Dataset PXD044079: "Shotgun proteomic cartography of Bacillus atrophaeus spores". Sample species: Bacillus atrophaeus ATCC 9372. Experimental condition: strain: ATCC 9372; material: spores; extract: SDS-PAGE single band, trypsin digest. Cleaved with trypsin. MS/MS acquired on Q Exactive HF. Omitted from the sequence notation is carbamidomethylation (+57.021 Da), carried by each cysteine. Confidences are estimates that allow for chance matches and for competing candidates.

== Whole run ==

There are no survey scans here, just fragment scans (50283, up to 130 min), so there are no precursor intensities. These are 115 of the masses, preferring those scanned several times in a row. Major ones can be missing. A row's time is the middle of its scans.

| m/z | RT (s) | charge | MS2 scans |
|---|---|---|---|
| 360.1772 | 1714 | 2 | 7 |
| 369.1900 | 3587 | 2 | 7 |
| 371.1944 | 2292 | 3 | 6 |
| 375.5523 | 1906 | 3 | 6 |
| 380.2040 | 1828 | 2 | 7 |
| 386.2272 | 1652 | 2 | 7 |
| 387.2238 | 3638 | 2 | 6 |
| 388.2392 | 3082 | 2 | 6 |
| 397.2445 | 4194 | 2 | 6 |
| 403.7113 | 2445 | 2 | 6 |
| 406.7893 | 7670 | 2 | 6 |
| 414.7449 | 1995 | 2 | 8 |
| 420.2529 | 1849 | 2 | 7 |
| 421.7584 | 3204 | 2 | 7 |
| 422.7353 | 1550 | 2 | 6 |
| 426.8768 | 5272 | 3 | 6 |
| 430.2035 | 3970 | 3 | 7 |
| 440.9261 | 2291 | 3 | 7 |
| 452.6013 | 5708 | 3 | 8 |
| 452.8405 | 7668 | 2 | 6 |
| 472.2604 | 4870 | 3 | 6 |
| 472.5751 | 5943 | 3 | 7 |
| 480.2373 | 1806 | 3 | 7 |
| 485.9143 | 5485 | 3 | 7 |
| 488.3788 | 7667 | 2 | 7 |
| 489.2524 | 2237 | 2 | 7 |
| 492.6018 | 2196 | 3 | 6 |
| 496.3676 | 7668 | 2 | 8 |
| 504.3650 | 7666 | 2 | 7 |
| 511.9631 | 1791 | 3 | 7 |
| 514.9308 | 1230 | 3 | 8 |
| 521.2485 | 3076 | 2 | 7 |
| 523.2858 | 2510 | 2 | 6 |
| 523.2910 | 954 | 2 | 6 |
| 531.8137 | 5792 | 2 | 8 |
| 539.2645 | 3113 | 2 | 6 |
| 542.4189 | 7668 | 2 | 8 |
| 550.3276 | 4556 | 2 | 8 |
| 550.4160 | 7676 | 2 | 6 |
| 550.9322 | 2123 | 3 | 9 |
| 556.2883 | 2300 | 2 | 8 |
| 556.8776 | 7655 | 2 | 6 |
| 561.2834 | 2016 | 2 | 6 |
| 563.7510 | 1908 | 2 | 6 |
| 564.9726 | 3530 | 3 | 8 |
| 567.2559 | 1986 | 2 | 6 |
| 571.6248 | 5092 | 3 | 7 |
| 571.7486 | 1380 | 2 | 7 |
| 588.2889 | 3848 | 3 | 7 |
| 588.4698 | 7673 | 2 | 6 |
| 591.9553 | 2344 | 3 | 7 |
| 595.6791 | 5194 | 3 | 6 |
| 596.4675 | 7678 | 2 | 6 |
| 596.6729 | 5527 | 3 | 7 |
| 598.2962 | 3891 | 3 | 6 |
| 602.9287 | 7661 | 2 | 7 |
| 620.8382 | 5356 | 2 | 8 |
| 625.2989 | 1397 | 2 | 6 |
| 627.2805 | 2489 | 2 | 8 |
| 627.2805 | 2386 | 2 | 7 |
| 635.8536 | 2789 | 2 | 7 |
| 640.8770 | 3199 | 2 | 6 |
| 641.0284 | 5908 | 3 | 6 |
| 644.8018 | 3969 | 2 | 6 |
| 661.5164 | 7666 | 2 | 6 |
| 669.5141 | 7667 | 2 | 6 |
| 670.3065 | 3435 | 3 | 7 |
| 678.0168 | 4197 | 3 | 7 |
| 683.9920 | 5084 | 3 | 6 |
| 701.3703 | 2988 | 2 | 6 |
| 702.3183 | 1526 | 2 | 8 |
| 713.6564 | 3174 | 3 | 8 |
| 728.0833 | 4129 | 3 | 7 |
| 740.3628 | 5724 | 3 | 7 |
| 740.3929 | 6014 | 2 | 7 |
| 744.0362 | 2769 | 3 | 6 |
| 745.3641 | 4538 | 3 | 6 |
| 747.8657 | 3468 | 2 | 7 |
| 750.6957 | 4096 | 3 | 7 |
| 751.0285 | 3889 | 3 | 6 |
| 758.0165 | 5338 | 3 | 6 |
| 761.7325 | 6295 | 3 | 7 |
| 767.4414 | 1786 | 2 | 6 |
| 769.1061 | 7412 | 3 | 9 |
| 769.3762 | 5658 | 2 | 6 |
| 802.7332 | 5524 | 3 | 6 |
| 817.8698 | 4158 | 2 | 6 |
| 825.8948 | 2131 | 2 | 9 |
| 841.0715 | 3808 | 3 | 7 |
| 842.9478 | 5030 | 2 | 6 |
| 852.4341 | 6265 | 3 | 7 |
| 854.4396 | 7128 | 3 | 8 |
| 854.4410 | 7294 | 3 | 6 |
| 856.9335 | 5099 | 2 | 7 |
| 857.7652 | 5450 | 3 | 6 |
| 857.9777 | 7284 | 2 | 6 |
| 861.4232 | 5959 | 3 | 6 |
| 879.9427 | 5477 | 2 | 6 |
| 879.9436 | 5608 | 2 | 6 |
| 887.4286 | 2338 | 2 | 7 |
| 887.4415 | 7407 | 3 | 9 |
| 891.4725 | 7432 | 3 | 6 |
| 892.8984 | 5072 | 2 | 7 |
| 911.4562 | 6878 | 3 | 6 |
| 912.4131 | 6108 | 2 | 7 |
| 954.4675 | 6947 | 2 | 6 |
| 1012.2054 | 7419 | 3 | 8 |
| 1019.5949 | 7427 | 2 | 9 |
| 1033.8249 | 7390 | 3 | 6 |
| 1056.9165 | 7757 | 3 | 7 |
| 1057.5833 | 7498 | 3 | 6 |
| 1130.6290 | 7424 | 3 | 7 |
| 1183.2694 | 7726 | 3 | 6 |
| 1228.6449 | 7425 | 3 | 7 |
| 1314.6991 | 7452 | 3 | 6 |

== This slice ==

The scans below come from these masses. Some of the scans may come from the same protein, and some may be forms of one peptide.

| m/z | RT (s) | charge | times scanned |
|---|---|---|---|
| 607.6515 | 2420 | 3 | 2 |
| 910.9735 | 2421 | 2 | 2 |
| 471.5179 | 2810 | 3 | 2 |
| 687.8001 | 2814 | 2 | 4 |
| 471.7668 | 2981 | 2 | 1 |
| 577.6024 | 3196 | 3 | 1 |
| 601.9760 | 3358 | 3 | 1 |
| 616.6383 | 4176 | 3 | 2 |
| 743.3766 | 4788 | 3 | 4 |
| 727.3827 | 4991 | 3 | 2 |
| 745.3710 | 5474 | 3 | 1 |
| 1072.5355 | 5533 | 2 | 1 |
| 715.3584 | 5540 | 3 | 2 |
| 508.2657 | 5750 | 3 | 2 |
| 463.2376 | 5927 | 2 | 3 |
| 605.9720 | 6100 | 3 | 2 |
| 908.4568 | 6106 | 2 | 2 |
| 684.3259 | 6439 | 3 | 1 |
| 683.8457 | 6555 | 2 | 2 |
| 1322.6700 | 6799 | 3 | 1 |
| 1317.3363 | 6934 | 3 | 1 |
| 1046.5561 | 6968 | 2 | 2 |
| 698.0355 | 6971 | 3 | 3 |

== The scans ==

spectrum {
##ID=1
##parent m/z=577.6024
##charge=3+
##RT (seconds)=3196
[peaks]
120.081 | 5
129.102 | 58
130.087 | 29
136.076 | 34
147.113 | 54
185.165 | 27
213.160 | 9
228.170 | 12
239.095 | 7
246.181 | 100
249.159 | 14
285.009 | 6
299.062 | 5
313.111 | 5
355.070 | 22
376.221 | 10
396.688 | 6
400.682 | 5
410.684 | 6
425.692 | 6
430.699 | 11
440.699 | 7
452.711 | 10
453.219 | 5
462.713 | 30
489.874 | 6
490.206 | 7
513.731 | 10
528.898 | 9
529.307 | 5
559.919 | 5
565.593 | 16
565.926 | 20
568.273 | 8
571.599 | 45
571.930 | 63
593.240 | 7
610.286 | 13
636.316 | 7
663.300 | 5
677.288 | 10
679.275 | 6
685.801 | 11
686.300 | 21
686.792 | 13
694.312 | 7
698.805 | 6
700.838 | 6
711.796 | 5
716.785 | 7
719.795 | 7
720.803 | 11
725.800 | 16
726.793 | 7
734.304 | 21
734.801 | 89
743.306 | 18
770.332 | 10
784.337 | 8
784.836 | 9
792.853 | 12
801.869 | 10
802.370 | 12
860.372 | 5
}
Fragment assignments: nothing assigned
Peptide candidates: not identified

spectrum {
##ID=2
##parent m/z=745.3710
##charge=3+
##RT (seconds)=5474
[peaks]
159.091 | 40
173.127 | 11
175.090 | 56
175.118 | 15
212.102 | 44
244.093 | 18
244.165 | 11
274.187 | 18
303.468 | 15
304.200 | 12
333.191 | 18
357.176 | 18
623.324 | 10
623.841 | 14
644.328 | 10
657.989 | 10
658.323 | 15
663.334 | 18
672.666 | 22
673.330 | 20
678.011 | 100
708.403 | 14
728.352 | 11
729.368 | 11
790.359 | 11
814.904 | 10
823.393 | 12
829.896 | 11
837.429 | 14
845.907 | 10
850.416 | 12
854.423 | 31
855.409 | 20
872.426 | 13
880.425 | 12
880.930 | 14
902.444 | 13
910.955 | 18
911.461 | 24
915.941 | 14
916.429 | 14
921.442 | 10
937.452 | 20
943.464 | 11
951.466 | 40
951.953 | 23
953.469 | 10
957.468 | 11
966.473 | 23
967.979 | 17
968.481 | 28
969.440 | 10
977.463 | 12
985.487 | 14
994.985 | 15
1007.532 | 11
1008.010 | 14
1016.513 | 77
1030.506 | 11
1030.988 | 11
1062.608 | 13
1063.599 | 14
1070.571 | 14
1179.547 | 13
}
Fragment assignments:
159.091: imm(W)
175.090: a2
244.093: internal-ADG
333.191: y2
678.011: y19^3
845.907: y16-NH3^2
854.423: y16^2
880.425: b17^2
880.930: b17^2+i
902.444: y17-NH3^2
910.955: y17^2
911.461: y17^2+i
915.941: b18^2
951.466: b19^2
967.979: y18^2
968.481: y18^2+i
969.440: y9
1008.010: y19-NH3^2
1016.513: y19^2
Peptide candidates:
1. AMPNLSVIRPADGNETAAAWK with a sodium ion in place of a proton (+21.982 Da) (unlocalised), probability 40%
Protein: Transketolase (BATR1942_06975, A0ABM5LWU4), if the peptide is right

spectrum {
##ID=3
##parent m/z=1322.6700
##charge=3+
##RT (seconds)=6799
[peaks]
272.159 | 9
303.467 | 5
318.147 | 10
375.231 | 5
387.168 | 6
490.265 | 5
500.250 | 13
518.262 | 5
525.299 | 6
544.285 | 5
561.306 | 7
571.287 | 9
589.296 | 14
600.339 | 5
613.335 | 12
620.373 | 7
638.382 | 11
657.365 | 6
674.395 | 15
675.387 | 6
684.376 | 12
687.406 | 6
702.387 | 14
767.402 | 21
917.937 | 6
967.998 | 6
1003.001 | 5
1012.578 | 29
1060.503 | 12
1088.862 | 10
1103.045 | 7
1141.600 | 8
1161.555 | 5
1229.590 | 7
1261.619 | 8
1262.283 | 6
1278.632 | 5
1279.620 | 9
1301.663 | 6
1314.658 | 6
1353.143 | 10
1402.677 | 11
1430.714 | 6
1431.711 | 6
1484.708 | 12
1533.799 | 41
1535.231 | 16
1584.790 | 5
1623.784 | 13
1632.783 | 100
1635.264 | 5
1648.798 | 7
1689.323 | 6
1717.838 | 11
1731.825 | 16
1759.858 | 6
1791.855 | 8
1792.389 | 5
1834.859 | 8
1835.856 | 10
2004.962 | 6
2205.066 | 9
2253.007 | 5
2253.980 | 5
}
Fragment assignments:
272.159: b3
375.231: y3
525.299: b6-CH4SO
571.287: b6-H2O
589.296: b6
638.382: b7-CH4SO
684.376: b7-H2O
687.406: y6
702.387: b7
767.402: y14^2
917.937: y17^2
1003.001: y19^2
1012.578: y9
1103.045: y21^2
1141.600: y10
1261.619: y11-NH3
1279.620: y24^2
1353.143: y25^2
1402.677: y26^2
1533.799: y14
1623.784: y30-H2O^2
1632.783: y30^2
1648.798: y15
1689.323: y31^2
1717.838: y32^2
1759.858: y16-H2O
1834.859: y17
1835.856: y17+i
2004.962: y19
2205.066: y21
Peptide candidates:
1. LASLM(ox)GLPVTYVFTHDSIAVGEDGPTHEPVEQLASLR, probability 90%
Protein: Transketolase (BATR1942_06975, A0ABM5LWU4)

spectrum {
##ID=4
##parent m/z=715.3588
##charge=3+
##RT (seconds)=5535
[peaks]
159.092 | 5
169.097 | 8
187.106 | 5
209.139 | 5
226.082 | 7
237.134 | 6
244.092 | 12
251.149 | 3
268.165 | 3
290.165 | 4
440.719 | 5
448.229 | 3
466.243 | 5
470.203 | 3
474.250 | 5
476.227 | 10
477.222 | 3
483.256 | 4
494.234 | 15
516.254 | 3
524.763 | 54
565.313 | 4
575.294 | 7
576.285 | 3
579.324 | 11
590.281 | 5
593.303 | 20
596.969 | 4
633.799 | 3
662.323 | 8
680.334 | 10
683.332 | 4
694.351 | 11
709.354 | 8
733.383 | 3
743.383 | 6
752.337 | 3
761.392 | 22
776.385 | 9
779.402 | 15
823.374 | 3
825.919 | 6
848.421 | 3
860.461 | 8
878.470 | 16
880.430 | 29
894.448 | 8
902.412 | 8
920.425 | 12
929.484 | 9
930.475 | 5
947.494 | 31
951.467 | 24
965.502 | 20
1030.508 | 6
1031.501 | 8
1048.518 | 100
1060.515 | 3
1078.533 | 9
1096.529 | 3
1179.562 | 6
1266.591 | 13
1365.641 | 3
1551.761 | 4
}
Fragment assignments:
159.092: imm(W)
169.097: internal-PA
187.106: internal-VS
209.139: internal-HV-CO
226.082: b2-H2O
237.134: internal-HV
244.092: b2
251.149: internal-IH
290.165: y4^2
440.719: y6^2
466.243: a4
470.203: internal-PAWD
474.250: b9-H2O^2
476.227: b4-H2O
483.256: b9^2
494.234: b4
516.254: y8-NH3^2
524.763: y8^2
575.294: b5-H2O
579.324: y4
590.281: y9^2
593.303: b5
633.799: y10^2
662.323: b6-H2O
680.334: b6
683.332: y11^2
694.351: y5
709.354: precursor-H2O^3
761.392: b7-H2O
776.385: y13^2
779.402: b7
825.919: y14^2
860.461: b8-H2O
878.470: b8
880.430: y6
894.448: y15^2
947.494: b9-H2O
951.467: y7
965.502: b9
1030.508: y8-H2O
1031.501: y8-NH3
1048.518: y8
1078.533: b10-H2O
1179.562: y9
1266.591: y10
1551.761: y13
Peptide candidates:
1. ENIHVSVVSMPAWDRFEK, probability 99%
Protein: Transketolase (BATR1942_06975, A0ABM5LWU4)

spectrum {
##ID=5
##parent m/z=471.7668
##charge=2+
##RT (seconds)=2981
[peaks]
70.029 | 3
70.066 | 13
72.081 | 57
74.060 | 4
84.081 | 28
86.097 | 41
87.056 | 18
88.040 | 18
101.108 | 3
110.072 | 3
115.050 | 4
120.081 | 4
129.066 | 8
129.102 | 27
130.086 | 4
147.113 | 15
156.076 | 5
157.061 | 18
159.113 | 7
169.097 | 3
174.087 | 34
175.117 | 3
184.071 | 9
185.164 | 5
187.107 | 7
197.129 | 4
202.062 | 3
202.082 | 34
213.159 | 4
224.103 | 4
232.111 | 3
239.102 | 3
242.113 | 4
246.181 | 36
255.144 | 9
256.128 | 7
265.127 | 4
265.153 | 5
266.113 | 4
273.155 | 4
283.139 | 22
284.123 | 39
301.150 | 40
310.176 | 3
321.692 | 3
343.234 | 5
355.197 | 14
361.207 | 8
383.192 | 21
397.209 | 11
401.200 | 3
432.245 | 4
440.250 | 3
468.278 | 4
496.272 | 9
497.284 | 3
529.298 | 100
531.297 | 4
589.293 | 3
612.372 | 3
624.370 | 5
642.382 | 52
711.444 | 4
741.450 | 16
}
Fragment assignments:
70.066: imm(P)
72.081: imm(V)
84.081: imm(K-NH3)
86.097: imm(L/I)
87.056: a1
88.040: imm(D)
101.108: imm(K)
129.102: y1-H2O
130.086: y1-NH3
147.113: y1
159.113: internal-SV-CO
169.097: internal-PA
174.087: a2
184.071: b2-H2O
185.164: internal-VL-CO
187.107: internal-SV
202.082: b2
213.159: internal-VL
246.181: y2
265.153: y5^2
273.155: a3
283.139: b3-H2O
284.123: b3-NH3
301.150: b3
321.692: y6^2
361.207: y3
383.192: internal-PADV
397.209: b4-NH3
432.245: y4
529.298: y5
624.370: y6-H2O
642.382: y6
741.450: y7
Peptide candidates:
1. NSVLPADVK, probability 99%
Protein: Transketolase (BATR1942_06975, A0ABM5LWU4)

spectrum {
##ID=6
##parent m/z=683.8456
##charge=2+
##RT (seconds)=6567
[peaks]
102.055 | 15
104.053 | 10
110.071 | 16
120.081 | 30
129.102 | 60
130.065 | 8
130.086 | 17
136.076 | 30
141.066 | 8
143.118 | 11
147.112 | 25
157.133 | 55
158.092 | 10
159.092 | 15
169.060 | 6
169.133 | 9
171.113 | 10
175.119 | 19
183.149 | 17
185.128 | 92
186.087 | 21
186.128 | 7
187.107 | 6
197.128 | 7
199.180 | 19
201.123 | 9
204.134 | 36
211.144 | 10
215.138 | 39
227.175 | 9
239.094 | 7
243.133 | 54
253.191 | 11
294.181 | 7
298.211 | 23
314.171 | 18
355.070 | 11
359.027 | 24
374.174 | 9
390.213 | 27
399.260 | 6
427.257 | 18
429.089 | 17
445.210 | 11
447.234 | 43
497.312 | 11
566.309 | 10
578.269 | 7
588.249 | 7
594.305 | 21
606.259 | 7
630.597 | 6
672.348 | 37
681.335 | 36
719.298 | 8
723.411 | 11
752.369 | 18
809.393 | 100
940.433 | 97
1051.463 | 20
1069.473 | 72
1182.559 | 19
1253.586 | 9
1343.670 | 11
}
Fragment assignments:
102.055: imm(E)
104.053: imm(M)
120.081: imm(F)
129.102: y1-H2O
130.086: y1-NH3
147.112: y1
157.133: a2
159.092: imm(W)
185.128: b2
187.107: y2-NH3
204.134: y2
215.138: internal-IE-CO
243.133: internal-IE
298.211: b3
314.171: internal-AIE
374.174: internal-IEM
390.213: y3
399.260: a4
427.257: b4
445.210: internal-AIEM
447.234: y4
594.305: y5
681.335: y6
752.369: y7
809.393: y8
940.433: y9
1051.463: y10-H2O
1069.473: y10
1182.559: y11
1253.586: y12
Peptide candidates:
1. LAIEMGASFGWGK, probability 99%
Protein: Transketolase (BATR1942_06975, A0ABM5LWU4)

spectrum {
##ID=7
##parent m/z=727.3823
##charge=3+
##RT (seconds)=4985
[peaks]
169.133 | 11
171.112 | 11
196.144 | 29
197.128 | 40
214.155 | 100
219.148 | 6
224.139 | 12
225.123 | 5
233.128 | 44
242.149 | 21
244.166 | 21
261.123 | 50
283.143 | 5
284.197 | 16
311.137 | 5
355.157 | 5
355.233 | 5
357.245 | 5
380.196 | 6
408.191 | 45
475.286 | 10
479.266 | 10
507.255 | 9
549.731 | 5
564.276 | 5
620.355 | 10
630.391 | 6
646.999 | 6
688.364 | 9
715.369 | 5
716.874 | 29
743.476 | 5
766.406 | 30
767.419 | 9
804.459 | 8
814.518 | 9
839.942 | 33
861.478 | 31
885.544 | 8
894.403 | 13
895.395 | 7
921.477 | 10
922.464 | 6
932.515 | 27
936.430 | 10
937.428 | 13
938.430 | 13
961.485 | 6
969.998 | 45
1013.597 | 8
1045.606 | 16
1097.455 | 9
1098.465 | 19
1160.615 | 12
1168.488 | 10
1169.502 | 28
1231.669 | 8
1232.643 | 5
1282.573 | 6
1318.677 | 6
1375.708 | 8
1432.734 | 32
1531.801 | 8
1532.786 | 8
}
Fragment assignments:
214.155: a2
224.139: b2-H2O
225.123: b2-NH3
233.128: internal-PY-CO
242.149: b2
261.123: internal-PY
283.143: internal-YF-CO
311.137: internal-YF
408.191: internal-PYF
475.286: y4
646.999: y19^3
688.364: y14^2
716.874: y15^2
766.406: y16^2
804.459: y7
839.942: y17^2
861.478: y8
921.477: y18^2
932.515: y9
961.485: y19-NH3^2
969.998: y19^2
1045.606: y10
1160.615: y11
1231.669: y12
1318.677: y13
1375.708: y14
1432.734: y15
1531.801: y16
Peptide candidates:
1. QIPYFVGGSADLAGSNKTNIK, probability 99%
Protein: Transketolase (BATR1942_06975, A0ABM5LWU4)

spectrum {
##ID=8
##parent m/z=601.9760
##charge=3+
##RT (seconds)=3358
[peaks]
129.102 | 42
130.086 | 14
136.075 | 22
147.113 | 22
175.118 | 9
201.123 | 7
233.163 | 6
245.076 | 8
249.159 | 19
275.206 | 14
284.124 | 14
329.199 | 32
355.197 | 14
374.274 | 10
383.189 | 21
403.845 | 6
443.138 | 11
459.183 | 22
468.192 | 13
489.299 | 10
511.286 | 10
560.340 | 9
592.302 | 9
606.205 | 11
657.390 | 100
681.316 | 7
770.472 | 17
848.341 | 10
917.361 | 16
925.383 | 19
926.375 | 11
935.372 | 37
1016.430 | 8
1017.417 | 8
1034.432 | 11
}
Fragment assignments:
129.102: y1-H2O
130.086: y1-NH3
136.075: imm(Y)
147.113: y1
245.076: internal-DE
275.206: y2
284.124: internal-PAD
329.199: y6^2
374.274: y3
383.189: internal-PADV
443.138: b4
459.183: b8-H2O^2
468.192: b8^2
489.299: y4
511.286: internal-PADVK
560.340: y5
606.205: b5
657.390: y6
770.472: y7
848.341: b7
917.361: b8-H2O
935.372: b8
1016.430: b9-H2O
1017.417: b9-NH3
1034.432: b9
Peptide candidates:
1. (pyro)-QSDEYKNSVLPADVKK, probability 99%
Protein: Transketolase (BATR1942_06975, A0ABM5LWU4)

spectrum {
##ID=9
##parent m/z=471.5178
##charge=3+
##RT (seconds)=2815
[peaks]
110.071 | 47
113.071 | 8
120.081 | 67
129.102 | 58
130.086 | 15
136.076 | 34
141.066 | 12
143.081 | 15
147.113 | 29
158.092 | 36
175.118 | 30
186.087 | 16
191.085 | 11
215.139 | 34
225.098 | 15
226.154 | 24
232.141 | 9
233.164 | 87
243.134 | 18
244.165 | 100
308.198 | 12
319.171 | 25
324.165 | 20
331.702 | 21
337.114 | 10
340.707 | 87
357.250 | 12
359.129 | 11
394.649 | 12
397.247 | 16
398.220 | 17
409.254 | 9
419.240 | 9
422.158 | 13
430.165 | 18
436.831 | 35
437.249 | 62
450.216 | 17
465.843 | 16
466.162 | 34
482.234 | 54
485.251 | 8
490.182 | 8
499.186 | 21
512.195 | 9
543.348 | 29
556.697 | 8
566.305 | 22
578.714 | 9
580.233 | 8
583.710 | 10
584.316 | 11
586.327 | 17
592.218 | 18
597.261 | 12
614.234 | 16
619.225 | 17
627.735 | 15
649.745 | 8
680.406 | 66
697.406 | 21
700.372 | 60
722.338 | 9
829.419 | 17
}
Fragment assignments:
136.076: imm(Y)
158.092: a2
175.118: y1
186.087: b2
232.141: y2
319.171: y3
465.843: precursor-NH3^3
482.234: y4
578.714: y10^2
580.233: y5-NH3
597.261: y5
614.234: y11^2
649.745: y12^2
Peptide candidates:
1. NAADYTAADYSGR + a calcium ion in place of two protons (+37.947 Da) (site open), probability 75%
Protein: Transketolase (BATR1942_06975, A0ABM5LWU4), if the peptide is right

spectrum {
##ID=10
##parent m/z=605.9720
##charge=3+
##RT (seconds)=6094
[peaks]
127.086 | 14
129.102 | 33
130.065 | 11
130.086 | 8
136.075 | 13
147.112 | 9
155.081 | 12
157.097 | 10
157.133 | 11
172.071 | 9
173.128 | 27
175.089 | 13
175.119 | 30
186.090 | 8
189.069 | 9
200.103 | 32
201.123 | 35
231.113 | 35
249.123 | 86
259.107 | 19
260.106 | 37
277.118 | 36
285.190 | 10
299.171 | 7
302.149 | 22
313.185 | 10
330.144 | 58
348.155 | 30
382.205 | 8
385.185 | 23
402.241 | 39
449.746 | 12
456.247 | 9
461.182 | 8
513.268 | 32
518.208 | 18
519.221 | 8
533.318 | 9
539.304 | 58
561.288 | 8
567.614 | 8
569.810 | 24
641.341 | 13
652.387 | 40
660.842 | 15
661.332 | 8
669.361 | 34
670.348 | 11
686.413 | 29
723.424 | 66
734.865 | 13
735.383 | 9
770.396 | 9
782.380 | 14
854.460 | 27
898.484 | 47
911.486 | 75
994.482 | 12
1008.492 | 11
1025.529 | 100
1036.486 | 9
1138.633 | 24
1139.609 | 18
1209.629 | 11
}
Fragment assignments:
172.071: internal-NG
175.119: y1
189.069: internal-MG
200.103: internal-GAA
249.123: a2
259.107: b2-H2O
260.106: internal-AMG
277.118: b2
299.171: internal-ALN
313.185: internal-GAAL
330.144: b3-H2O
348.155: b3
402.241: y4
456.247: y9^2
461.182: b4-H2O
513.268: y10^2
518.208: b5-H2O
539.304: y5
569.810: y11^2
652.387: y6
660.842: y14-NH3^2
669.361: y14^2
723.424: y7
770.396: y16^2
854.460: y8
911.486: y9
1025.529: y10
Peptide candidates:
1. EFAMGAALNGMALHGGLR, probability 99%
Protein: Transketolase (BATR1942_06975, A0ABM5LWU4)

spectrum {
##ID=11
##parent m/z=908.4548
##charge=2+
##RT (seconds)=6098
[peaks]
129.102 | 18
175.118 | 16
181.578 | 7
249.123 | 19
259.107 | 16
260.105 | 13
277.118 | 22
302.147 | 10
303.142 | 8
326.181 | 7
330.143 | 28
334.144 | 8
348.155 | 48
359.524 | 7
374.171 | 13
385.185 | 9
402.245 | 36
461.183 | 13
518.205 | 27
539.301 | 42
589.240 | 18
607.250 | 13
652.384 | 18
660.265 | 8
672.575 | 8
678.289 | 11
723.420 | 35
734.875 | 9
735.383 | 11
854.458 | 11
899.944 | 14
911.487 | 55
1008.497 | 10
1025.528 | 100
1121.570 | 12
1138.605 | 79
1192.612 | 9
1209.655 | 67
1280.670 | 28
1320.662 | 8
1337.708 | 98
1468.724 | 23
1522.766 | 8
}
The same neutral mass as scan 10, in a different charge state and at about the same time. Recurring here: scan 10's y1, y4, y5, y6, y7, y8, y9 and y10.
Fragment assignments:
175.118: y1
249.123: a2
259.107: b2-H2O
260.105: internal-AMG
277.118: b2
330.143: b3-H2O
348.155: b3
402.245: y4
461.183: b4-H2O
518.205: b5-H2O
539.301: y5
589.240: b6-H2O
607.250: b6
652.384: y6
660.265: b7-H2O
678.289: b7
723.420: y7
734.875: y15^2
735.383: y15^2+i
854.458: y8
899.944: precursor-NH3^2
911.487: y9
1008.497: y10-NH3
1025.528: y10
1121.570: y11-NH3
1138.605: y11
1192.612: y12-NH3
1209.655: y12
1280.670: y13
1320.662: y14-NH3
1337.708: y14
1468.724: y15
1522.766: y16-NH3
Peptide candidates:
1. EFAMGAALNGMALHGGLR, probability 99%
Protein: Transketolase (BATR1942_06975, A0ABM5LWU4)

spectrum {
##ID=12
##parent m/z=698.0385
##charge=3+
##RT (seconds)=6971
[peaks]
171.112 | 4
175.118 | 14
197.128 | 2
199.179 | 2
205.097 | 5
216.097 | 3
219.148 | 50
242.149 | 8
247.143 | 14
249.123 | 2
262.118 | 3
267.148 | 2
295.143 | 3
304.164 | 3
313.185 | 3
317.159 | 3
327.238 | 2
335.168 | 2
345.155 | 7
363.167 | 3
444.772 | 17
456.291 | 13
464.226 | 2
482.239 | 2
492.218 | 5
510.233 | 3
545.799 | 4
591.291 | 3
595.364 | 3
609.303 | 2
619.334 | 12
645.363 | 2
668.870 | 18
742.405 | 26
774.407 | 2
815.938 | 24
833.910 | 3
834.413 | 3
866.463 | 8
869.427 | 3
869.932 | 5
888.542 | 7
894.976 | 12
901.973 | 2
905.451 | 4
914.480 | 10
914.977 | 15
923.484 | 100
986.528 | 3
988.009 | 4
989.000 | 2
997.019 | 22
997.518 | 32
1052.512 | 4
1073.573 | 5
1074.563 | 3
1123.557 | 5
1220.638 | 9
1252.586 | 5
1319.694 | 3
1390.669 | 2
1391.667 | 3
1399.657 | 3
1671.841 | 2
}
Fragment assignments:
175.118: y1
205.097: internal-FG
216.097: internal-GGT
219.148: a2
247.143: b2
249.123: internal-TF
262.118: internal-FGG
267.148: internal-FF-CO
295.143: internal-FF
304.164: b3
363.167: internal-FGGT
444.772: y7^2
456.291: y4
545.799: y9^2
591.291: b6-H2O
595.364: y5-NH3
609.303: b6
619.334: y10^2
668.870: y11^2
742.405: y12^2
815.938: y13^2
866.463: y14^2
888.542: y7
894.976: y15^2
914.480: y16-H2O^2
914.977: y16-NH3^2
923.484: y16^2
986.528: y8-NH3
988.009: y17-H2O^2
997.019: y17^2
997.518: y17^2+i
1073.573: y9-NH3
1220.638: y10-NH3
1319.694: y11-NH3
Peptide candidates:
1. VFGGTFFVFSDYLRPAIR, probability 99%
Protein: Transketolase (BATR1942_06975, A0ABM5LWU4)
Likely co-fragmented peptide: IGAIAGPLFEAFMEGAVKDR, charge 3, m/z 698.04; its peaks: b2 171.112, b3 242.149, y6 645.363, y7 774.407, y8 905.451, y9 1052.512, y10 1123.557, y12 1399.657

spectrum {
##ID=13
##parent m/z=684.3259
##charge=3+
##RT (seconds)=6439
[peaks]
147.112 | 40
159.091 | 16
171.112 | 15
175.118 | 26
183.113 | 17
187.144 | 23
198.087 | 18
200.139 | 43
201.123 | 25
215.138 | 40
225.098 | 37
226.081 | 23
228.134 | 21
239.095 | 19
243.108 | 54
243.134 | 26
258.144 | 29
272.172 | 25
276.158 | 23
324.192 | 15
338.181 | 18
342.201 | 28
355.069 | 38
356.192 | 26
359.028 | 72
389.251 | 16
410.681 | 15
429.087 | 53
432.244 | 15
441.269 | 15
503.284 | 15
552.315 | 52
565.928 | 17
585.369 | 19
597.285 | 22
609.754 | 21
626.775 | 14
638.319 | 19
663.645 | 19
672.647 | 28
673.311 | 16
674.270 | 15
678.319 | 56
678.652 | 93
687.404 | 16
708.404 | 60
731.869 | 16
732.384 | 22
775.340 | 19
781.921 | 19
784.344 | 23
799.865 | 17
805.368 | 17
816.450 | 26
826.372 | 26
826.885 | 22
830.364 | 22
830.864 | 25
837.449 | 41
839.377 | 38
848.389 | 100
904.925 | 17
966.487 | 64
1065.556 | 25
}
Fragment assignments:
147.112: y1
225.098: b2-H2O
226.081: b2-NH3
228.134: internal-AGV
243.108: b2
258.144: y2-H2O
276.158: y2
338.181: b3-H2O
356.192: b3
432.244: y4
503.284: y5
565.928: y16^3
678.319: precursor-H2O^3
678.652: precursor-NH3^3
687.404: y7
799.865: y15^2
816.450: y8
839.377: y16-H2O^2
848.389: y16^2
904.925: y17^2
Peptide candidates:
1. QNLPTIDQTADEALAGVEK + a calcium ion in place of two protons (+37.947 Da) (site open), probability 90%
Protein: Transketolase (BATR1942_06975, A0ABM5LWU4)

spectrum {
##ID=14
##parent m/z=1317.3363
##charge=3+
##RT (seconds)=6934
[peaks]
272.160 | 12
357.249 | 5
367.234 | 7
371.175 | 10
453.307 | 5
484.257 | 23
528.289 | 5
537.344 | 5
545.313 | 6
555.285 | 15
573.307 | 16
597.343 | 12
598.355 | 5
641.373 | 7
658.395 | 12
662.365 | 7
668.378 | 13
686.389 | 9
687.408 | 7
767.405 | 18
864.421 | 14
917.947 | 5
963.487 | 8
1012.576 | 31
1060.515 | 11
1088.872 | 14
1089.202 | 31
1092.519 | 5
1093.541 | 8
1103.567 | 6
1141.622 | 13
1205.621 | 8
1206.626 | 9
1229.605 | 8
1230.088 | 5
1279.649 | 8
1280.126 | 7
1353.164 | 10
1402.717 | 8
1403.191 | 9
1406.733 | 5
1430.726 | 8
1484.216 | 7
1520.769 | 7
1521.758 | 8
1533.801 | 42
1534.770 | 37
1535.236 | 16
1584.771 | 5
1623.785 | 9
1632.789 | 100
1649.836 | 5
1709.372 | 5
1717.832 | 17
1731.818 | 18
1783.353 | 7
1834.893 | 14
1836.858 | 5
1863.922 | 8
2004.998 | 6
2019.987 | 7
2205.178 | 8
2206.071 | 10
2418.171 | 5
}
Against scan 3, this peptide measures about 16.00 Da lighter. Recurring here: that scan's y9, y10, y14, y14^2, y17, y17^2, y19 and y25^2. Moved by the same mass: that scan's b6 to 573.307, b7 to 686.389.
Fragment assignments:
272.160: b3
367.234: b4-H2O
545.313: a6
573.307: b6
658.395: a7
668.378: b7-H2O
686.389: b7
687.408: y6
767.405: y14^2
917.947: y17^2
1012.576: y9
1141.622: y10
1279.649: y36^3
1353.164: y25^2
1484.216: y27^2
1533.801: y14
1534.770: y28^2
1709.372: y32-NH3^2
1834.893: y17
2004.998: y19
Peptide candidates:
1. LASLMGLPVTYVFTHDSIAVGEDGPTHEPVEQLASLR, probability 90%
Protein: Transketolase (BATR1942_06975, A0ABM5LWU4)

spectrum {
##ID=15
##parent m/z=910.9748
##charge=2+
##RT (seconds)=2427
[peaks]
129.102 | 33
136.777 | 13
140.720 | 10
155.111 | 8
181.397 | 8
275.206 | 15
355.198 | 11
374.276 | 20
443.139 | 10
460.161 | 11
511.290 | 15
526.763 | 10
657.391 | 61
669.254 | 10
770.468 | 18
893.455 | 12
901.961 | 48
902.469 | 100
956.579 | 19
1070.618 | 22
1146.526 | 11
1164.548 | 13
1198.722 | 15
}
Against scan 8, this peptide measures about 17.03 Da heavier. Recurring here: that scan's y2, y3, y6 and y7. Shifted by that mass: scan 8's b4 to 460.161.
Fragment assignments:
129.102: y1-H2O
275.206: y2
374.276: y3
443.139: b4-NH3
460.161: b4
511.290: internal-PADVK
657.391: y6
770.468: y7
901.961: precursor-H2O^2
902.469: precursor-NH3^2
956.579: y9
1070.618: y10
1146.526: b10-H2O
1164.548: b10
1198.722: y11
Peptide candidates:
1. QSDEYKNSVLPADVKK, probability 99%
Protein: Transketolase (BATR1942_06975, A0ABM5LWU4)

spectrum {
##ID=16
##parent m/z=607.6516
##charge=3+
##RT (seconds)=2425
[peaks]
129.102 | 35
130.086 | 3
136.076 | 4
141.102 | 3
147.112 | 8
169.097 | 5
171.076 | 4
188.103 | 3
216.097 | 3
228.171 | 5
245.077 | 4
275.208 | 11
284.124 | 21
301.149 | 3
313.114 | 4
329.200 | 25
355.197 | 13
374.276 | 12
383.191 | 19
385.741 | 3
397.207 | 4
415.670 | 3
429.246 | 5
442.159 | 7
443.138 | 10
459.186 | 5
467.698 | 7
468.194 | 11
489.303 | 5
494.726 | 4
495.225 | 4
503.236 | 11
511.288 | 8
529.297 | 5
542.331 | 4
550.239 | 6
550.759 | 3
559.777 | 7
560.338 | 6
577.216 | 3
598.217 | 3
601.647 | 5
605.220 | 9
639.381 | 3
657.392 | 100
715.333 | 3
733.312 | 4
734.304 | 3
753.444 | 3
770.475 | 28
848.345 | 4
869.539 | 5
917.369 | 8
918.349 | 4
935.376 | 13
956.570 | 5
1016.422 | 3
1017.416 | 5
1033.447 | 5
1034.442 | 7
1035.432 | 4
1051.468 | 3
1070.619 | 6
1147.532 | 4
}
Same neutral mass as scan 15, at another charge and at about the same time. Shared peaks include scan 15's y2, y3, y6, y7, y9 and y10.
Fragment assignments:
129.102: y1-H2O
130.086: y1-NH3
136.076: imm(Y)
141.102: internal-PA-CO
147.112: y1
169.097: internal-PA
188.103: a2
216.097: b2
228.171: internal-VK
245.077: internal-DE
275.208: y2
284.124: internal-PAD
301.149: internal-NSV
313.114: b3-H2O
329.200: y6^2
374.276: y3
383.191: internal-PADV
385.741: y7^2
397.207: internal-LPAD
429.246: internal-KNSV
442.159: b4-H2O
443.138: b4-NH3
467.698: b8-H2O^2
468.194: b8-NH3^2
489.303: y4
511.288: internal-PADVK
542.331: y5-H2O
560.338: y5
601.647: precursor-H2O^3
605.220: b5-H2O
639.381: y6-H2O
657.392: y6
715.333: b13-H2O^2
733.312: b6-H2O
734.304: b6-NH3
753.444: y7-NH3
770.475: y7
848.345: b7-NH3
869.539: y8
935.376: b8-NH3
956.570: y9
1033.447: b9-H2O
1034.442: b9-NH3
1051.468: b9
1070.619: y10
1147.532: b10-NH3
Peptide candidates:
1. QSDEYKNSVLPADVKK, probability 99%
Protein: Transketolase (BATR1942_06975, A0ABM5LWU4)

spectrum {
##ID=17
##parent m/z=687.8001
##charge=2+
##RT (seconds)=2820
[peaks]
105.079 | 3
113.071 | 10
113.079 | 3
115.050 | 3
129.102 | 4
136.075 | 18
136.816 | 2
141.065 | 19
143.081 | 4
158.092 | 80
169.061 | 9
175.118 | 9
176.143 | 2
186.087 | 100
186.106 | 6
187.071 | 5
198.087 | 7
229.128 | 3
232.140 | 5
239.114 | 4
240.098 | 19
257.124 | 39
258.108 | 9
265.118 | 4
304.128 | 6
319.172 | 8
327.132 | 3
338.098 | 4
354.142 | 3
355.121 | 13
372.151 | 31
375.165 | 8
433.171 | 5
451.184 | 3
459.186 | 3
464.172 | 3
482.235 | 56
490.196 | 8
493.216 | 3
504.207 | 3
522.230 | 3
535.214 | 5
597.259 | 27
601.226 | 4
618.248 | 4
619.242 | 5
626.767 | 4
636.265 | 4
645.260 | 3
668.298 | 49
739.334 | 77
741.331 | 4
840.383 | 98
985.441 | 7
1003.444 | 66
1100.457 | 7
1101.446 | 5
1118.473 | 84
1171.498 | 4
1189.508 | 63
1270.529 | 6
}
Fragment assignments:
136.075: imm(Y)
143.081: internal-AA
158.092: a2
169.061: b2-NH3
175.118: y1
186.087: b2
187.071: internal-AD
229.128: a3
232.140: y2
239.114: b3-H2O
240.098: b3-NH3
257.124: b3
258.108: internal-AAD
265.118: internal-YT
319.172: y3
354.142: b4-H2O
355.121: b4-NH3
372.151: b4
451.184: internal-ADYT
482.235: y4
493.216: y9-H2O^2
535.214: b5
597.259: y5
618.248: b6-H2O
636.265: b6
668.298: y6
739.334: y7
840.383: y8
985.441: y9-H2O
1003.444: y9
1100.457: y10-H2O
1101.446: y10-NH3
1118.473: y10
1171.498: y11-H2O
1189.508: y11
Peptide candidates:
1. NAADYTAADYSGR, probability 99%
Protein: Transketolase (BATR1942_06975, A0ABM5LWU4)

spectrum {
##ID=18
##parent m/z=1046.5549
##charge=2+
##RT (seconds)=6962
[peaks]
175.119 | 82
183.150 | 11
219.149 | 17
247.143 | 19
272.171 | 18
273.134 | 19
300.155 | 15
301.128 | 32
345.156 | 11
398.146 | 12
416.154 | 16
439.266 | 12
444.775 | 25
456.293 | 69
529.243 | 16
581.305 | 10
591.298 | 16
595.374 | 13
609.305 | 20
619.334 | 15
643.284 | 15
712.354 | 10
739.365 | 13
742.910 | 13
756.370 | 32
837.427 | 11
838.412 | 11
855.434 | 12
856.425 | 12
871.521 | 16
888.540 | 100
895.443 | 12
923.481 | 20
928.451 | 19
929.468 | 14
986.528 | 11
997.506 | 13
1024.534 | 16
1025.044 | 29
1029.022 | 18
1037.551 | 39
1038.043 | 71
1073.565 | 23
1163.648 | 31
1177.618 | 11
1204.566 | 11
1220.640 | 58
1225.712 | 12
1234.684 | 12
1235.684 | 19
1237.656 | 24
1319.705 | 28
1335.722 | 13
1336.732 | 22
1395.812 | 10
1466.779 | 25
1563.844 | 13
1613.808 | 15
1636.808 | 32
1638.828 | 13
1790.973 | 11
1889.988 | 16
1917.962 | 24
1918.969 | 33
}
Same neutral mass as scan 12, in a different charge state and at about the same time. Shared peaks include scan 12's b2, b6, y1, y4, y7, y10^2 and y16^2.
Fragment assignments:
175.119: y1
219.149: a2
247.143: b2
439.266: y4-NH3
456.293: y4
581.305: a6
591.298: b6-H2O
595.374: y5-NH3
609.305: b6
619.334: y10^2
756.370: b7
837.427: b8-H2O
855.434: b8
871.521: y7-NH3
888.540: y7
923.481: y16^2
986.528: y8-NH3
1037.551: precursor-H2O^2
1038.043: precursor-NH3^2
1073.565: y9-NH3
1204.566: b11
1220.640: y10-NH3
1237.656: y10
1319.705: y11-NH3
1336.732: y11
1466.779: y12-NH3
1636.808: b14
1889.988: a17
1917.962: b17
1918.969: b17+i
Peptide candidates:
1. VFGGTFFVFSDYLRPAIR, probability 90%
Protein: Transketolase (BATR1942_06975, A0ABM5LWU4)

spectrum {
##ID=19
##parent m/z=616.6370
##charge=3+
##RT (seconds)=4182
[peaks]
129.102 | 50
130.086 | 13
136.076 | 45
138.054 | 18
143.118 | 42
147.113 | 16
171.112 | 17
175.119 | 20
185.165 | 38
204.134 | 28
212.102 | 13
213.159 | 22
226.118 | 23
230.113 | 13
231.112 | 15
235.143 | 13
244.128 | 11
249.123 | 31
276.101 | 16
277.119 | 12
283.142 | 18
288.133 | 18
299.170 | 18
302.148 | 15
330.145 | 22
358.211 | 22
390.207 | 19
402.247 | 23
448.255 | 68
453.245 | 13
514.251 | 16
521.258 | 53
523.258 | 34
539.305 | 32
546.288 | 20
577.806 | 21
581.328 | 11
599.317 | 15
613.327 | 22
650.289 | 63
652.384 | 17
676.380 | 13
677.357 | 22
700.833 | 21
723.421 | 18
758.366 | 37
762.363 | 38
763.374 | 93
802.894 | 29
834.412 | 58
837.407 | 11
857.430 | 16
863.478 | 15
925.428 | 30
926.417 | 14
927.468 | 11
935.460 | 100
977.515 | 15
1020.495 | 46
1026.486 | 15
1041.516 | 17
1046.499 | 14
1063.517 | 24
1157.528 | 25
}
Compared with scan 11, the neutral mass is about 31.99 Da heavier. The peaks in common include scan 11's b2, y1, y4, y5, y6 and y7.
Fragment assignments:
175.119: y1
249.123: a2
277.119: b2
330.145: b3-H2O
402.247: y4
521.258: y10^2
539.305: y5
577.806: y11^2
581.328: y12-CH4SO^2
613.327: y12^2
652.384: y6
677.357: y14^2
723.421: y7
837.407: b17^2
863.478: y9-CH4SO
927.468: y9
1041.516: y10
Peptide candidates:
1. EFAM(ox)GAALNGM(ox)ALHGGLR, probability 99%
Protein: Transketolase (BATR1942_06975, A0ABM5LWU4)
Likely co-fragmented peptide: IVYVGDDLPNK, charge 2, m/z 616.83; its peaks: y1 147.113, b2 213.159, y3 358.211, y7 758.366, b7 762.363, y8 857.430, y9 1020.495

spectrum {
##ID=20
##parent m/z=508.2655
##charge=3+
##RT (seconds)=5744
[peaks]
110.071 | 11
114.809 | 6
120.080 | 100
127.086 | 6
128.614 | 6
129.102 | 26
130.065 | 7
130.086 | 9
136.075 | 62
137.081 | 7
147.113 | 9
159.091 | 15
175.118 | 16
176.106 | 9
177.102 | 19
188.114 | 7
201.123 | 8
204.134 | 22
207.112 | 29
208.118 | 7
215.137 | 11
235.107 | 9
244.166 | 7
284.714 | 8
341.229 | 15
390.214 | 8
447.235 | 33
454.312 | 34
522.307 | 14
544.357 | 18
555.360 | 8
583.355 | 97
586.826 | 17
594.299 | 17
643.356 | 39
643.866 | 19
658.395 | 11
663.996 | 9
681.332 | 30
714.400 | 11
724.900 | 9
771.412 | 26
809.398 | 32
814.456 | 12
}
Compared with scan 6, the neutral mass is about 156.10 Da heavier. The peaks in common include scan 6's y1, y2, y3, y4, y5, y6 and y8. Moved by the same mass: that scan's b2 to 341.229 (b3 here), b3 to 454.312 (b4 here), b4 to 583.355 (b5 here).
Fragment assignments:
120.080: imm(F)
127.086: b2-NH3^2
129.102: y1-H2O
130.086: y1-NH3
147.113: y1
159.091: imm(W)
204.134: y2
207.112: internal-SF-CO
208.118: internal-SF-CO+i
235.107: internal-SF
341.229: b3
390.214: y3
447.235: y4
454.312: b4
555.360: a5
583.355: b5
594.299: y5
681.332: y6
714.400: b6
771.412: b7
809.398: y8
Peptide candidates:
1. RLAIEMGASFGWGK, probability 99%
Protein: Transketolase (BATR1942_06975, A0ABM5LWU4)

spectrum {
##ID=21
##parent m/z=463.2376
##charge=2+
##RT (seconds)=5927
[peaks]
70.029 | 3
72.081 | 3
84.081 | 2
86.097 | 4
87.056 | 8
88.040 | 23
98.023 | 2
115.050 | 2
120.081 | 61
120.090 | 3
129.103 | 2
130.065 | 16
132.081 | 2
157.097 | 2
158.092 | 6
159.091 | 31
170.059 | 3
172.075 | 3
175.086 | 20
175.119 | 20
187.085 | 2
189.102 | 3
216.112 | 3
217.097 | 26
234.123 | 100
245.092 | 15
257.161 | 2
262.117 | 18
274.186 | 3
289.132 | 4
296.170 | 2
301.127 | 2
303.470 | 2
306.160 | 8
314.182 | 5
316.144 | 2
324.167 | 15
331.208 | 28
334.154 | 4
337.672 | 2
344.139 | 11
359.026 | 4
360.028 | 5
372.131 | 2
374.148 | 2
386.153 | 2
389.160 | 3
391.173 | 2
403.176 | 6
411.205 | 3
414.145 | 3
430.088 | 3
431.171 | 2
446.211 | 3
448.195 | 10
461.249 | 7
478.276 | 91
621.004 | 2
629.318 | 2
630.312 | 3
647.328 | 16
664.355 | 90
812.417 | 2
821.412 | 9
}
Fragment assignments:
72.081: imm(V)
87.056: a1
120.081: imm(F)
129.103: internal-GV-CO
157.097: internal-GV
158.092: y1-NH3
159.091: imm(W)
175.119: y1
234.123: a2
245.092: b2-NH3
257.161: y2-NH3
262.117: b2
274.186: y2
306.160: internal-FW-CO
314.182: y3-NH3
324.167: y5-NH3^2
331.208: y3
334.154: internal-FW
391.173: internal-WFG
431.171: b3-NH3
448.195: b3
461.249: y4-NH3
478.276: y4
647.328: y5-NH3
664.355: y5
Peptide candidates:
1. NFWFGVR, probability 99%
Protein: Transketolase (BATR1942_06975, A0ABM5LWU4)

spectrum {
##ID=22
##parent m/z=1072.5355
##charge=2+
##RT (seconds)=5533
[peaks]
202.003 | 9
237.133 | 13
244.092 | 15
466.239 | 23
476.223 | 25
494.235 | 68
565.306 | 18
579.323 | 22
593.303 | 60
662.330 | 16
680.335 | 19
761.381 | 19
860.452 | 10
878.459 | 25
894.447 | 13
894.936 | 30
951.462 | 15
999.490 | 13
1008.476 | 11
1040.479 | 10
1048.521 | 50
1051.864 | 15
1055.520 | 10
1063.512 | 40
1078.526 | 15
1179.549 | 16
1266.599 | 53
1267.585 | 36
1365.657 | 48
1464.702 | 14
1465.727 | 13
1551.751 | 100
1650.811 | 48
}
The same neutral mass as scan 4, in a different charge state and at about the same time. Recurring here: that scan's b8, y4, y7, y8, y9, y10, y13 and y15^2.
Fragment assignments:
237.133: internal-HV
244.092: b2
466.239: a4
476.223: b4-H2O
494.235: b4
565.306: a5
579.323: y4
593.303: b5
662.330: b6-H2O
680.335: b6
761.381: b7-H2O
860.452: b8-H2O
878.459: b8
894.447: y15^2
951.462: y7
999.490: b17^2
1048.521: y8
1063.512: precursor-H2O^2
1078.526: b10-H2O
1179.549: y9
1266.599: y10
1365.657: y11
1464.702: y12
1551.751: y13
1650.811: y14
Peptide candidates:
1. ENIHVSVVSMPAWDRFEK, probability 99%
Protein: Transketolase (BATR1942_06975, A0ABM5LWU4)

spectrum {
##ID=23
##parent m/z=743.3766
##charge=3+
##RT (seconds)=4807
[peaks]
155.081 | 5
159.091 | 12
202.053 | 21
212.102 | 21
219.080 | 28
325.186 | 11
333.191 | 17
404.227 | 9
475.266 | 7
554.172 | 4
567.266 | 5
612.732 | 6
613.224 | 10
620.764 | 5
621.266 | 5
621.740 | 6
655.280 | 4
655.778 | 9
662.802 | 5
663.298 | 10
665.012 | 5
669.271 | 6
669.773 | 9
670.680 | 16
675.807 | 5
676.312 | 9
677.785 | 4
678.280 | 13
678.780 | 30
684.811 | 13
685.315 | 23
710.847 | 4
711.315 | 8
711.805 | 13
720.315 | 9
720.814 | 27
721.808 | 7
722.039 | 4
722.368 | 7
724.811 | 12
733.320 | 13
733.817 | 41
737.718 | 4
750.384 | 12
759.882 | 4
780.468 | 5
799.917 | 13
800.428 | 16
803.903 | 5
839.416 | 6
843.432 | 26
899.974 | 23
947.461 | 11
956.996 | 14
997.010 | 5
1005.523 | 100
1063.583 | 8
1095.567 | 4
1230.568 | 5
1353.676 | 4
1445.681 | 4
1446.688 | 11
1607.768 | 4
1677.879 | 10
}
Fragment assignments:
155.081: b2-CH4SO
159.091: imm(W)
212.102: internal-PN
219.080: b2
325.186: internal-PNL
333.191: y2
404.227: y3
475.266: y4
567.266: y11^2
670.680: y19^3
722.039: precursor-CH4SO^3
722.368: precursor-CH4SO^3+i
750.384: y14^2
799.917: y15^2
843.432: y16^2
899.974: y17^2
947.461: y9
956.996: y18^2
997.010: y19-NH3^2
1005.523: y19^2
1230.568: y12
Peptide candidates:
1. AM(ox)PNLSVIRPADGNETAAAWK, probability 99%
Protein: Transketolase (BATR1942_06975, A0ABM5LWU4)

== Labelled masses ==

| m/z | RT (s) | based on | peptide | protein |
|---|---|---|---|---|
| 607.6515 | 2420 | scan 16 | QSDEYKNSVLPADVKK | Transketolase (A0ABM5LWU4) |
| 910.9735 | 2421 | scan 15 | QSDEYKNSVLPADVKK | Transketolase (A0ABM5LWU4) |
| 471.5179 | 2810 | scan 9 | NAADYTAADYSGR with a calcium ion in place of two protons (+37.947 Da) (unlocalised) (uncertain) | Transketolase (A0ABM5LWU4), if the peptide is right |
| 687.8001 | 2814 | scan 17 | NAADYTAADYSGR | Transketolase (A0ABM5LWU4) |
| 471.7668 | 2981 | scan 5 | NSVLPADVK | Transketolase (A0ABM5LWU4) |
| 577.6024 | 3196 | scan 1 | unlabelled | - |
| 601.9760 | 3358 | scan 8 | (pyro)-QSDEYKNSVLPADVKK | Transketolase (A0ABM5LWU4) |
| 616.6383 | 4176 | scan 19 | EFAM(ox)GAALNGM(ox)ALHGGLR | Transketolase (A0ABM5LWU4) |
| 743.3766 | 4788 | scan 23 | AM(ox)PNLSVIRPADGNETAAAWK | Transketolase (A0ABM5LWU4) |
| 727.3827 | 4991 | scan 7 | QIPYFVGGSADLAGSNKTNIK | Transketolase (A0ABM5LWU4) |
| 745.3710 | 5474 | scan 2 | AMPNLSVIRPADGNETAAAWK + a sodium ion in place of a proton (+21.982 Da) (site open) (only a guess) | Transketolase (A0ABM5LWU4), if the peptide is right |
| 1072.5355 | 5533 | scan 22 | ENIHVSVVSMPAWDRFEK | Transketolase (A0ABM5LWU4) |
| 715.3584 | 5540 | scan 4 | ENIHVSVVSMPAWDRFEK | Transketolase (A0ABM5LWU4) |
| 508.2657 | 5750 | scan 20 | RLAIEMGASFGWGK | Transketolase (A0ABM5LWU4) |
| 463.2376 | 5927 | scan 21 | NFWFGVR | Transketolase (A0ABM5LWU4) |
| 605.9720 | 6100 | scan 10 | EFAMGAALNGMALHGGLR | Transketolase (A0ABM5LWU4) |
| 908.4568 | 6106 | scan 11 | EFAMGAALNGMALHGGLR | Transketolase (A0ABM5LWU4) |
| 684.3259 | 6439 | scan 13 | QNLPTIDQTADEALAGVEK + a calcium ion in place of two protons (+37.947 Da) (site open) | Transketolase (A0ABM5LWU4) |
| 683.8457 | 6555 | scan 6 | LAIEMGASFGWGK | Transketolase (A0ABM5LWU4) |
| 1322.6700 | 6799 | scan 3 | LASLM(ox)GLPVTYVFTHDSIAVGEDGPTHEPVEQLASLR | Transketolase (A0ABM5LWU4) |
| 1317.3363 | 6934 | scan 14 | LASLMGLPVTYVFTHDSIAVGEDGPTHEPVEQLASLR | Transketolase (A0ABM5LWU4) |
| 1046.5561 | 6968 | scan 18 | VFGGTFFVFSDYLRPAIR | Transketolase (A0ABM5LWU4) |
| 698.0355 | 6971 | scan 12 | VFGGTFFVFSDYLRPAIR | Transketolase (A0ABM5LWU4) |

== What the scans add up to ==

- Scans 3, 4, 5, 6, 7, 8, 10, 11, 12, 13, 14, 15, 16, 17, 18, 19, 20, 21, 22 and 23: 13 peptides of Transketolase (BATR1942_06975, A0ABM5LWU4). These scans cover residues 370-504, 521-539 and 576-623 of its 667 residues. Scans 2 and 9 may belong here too.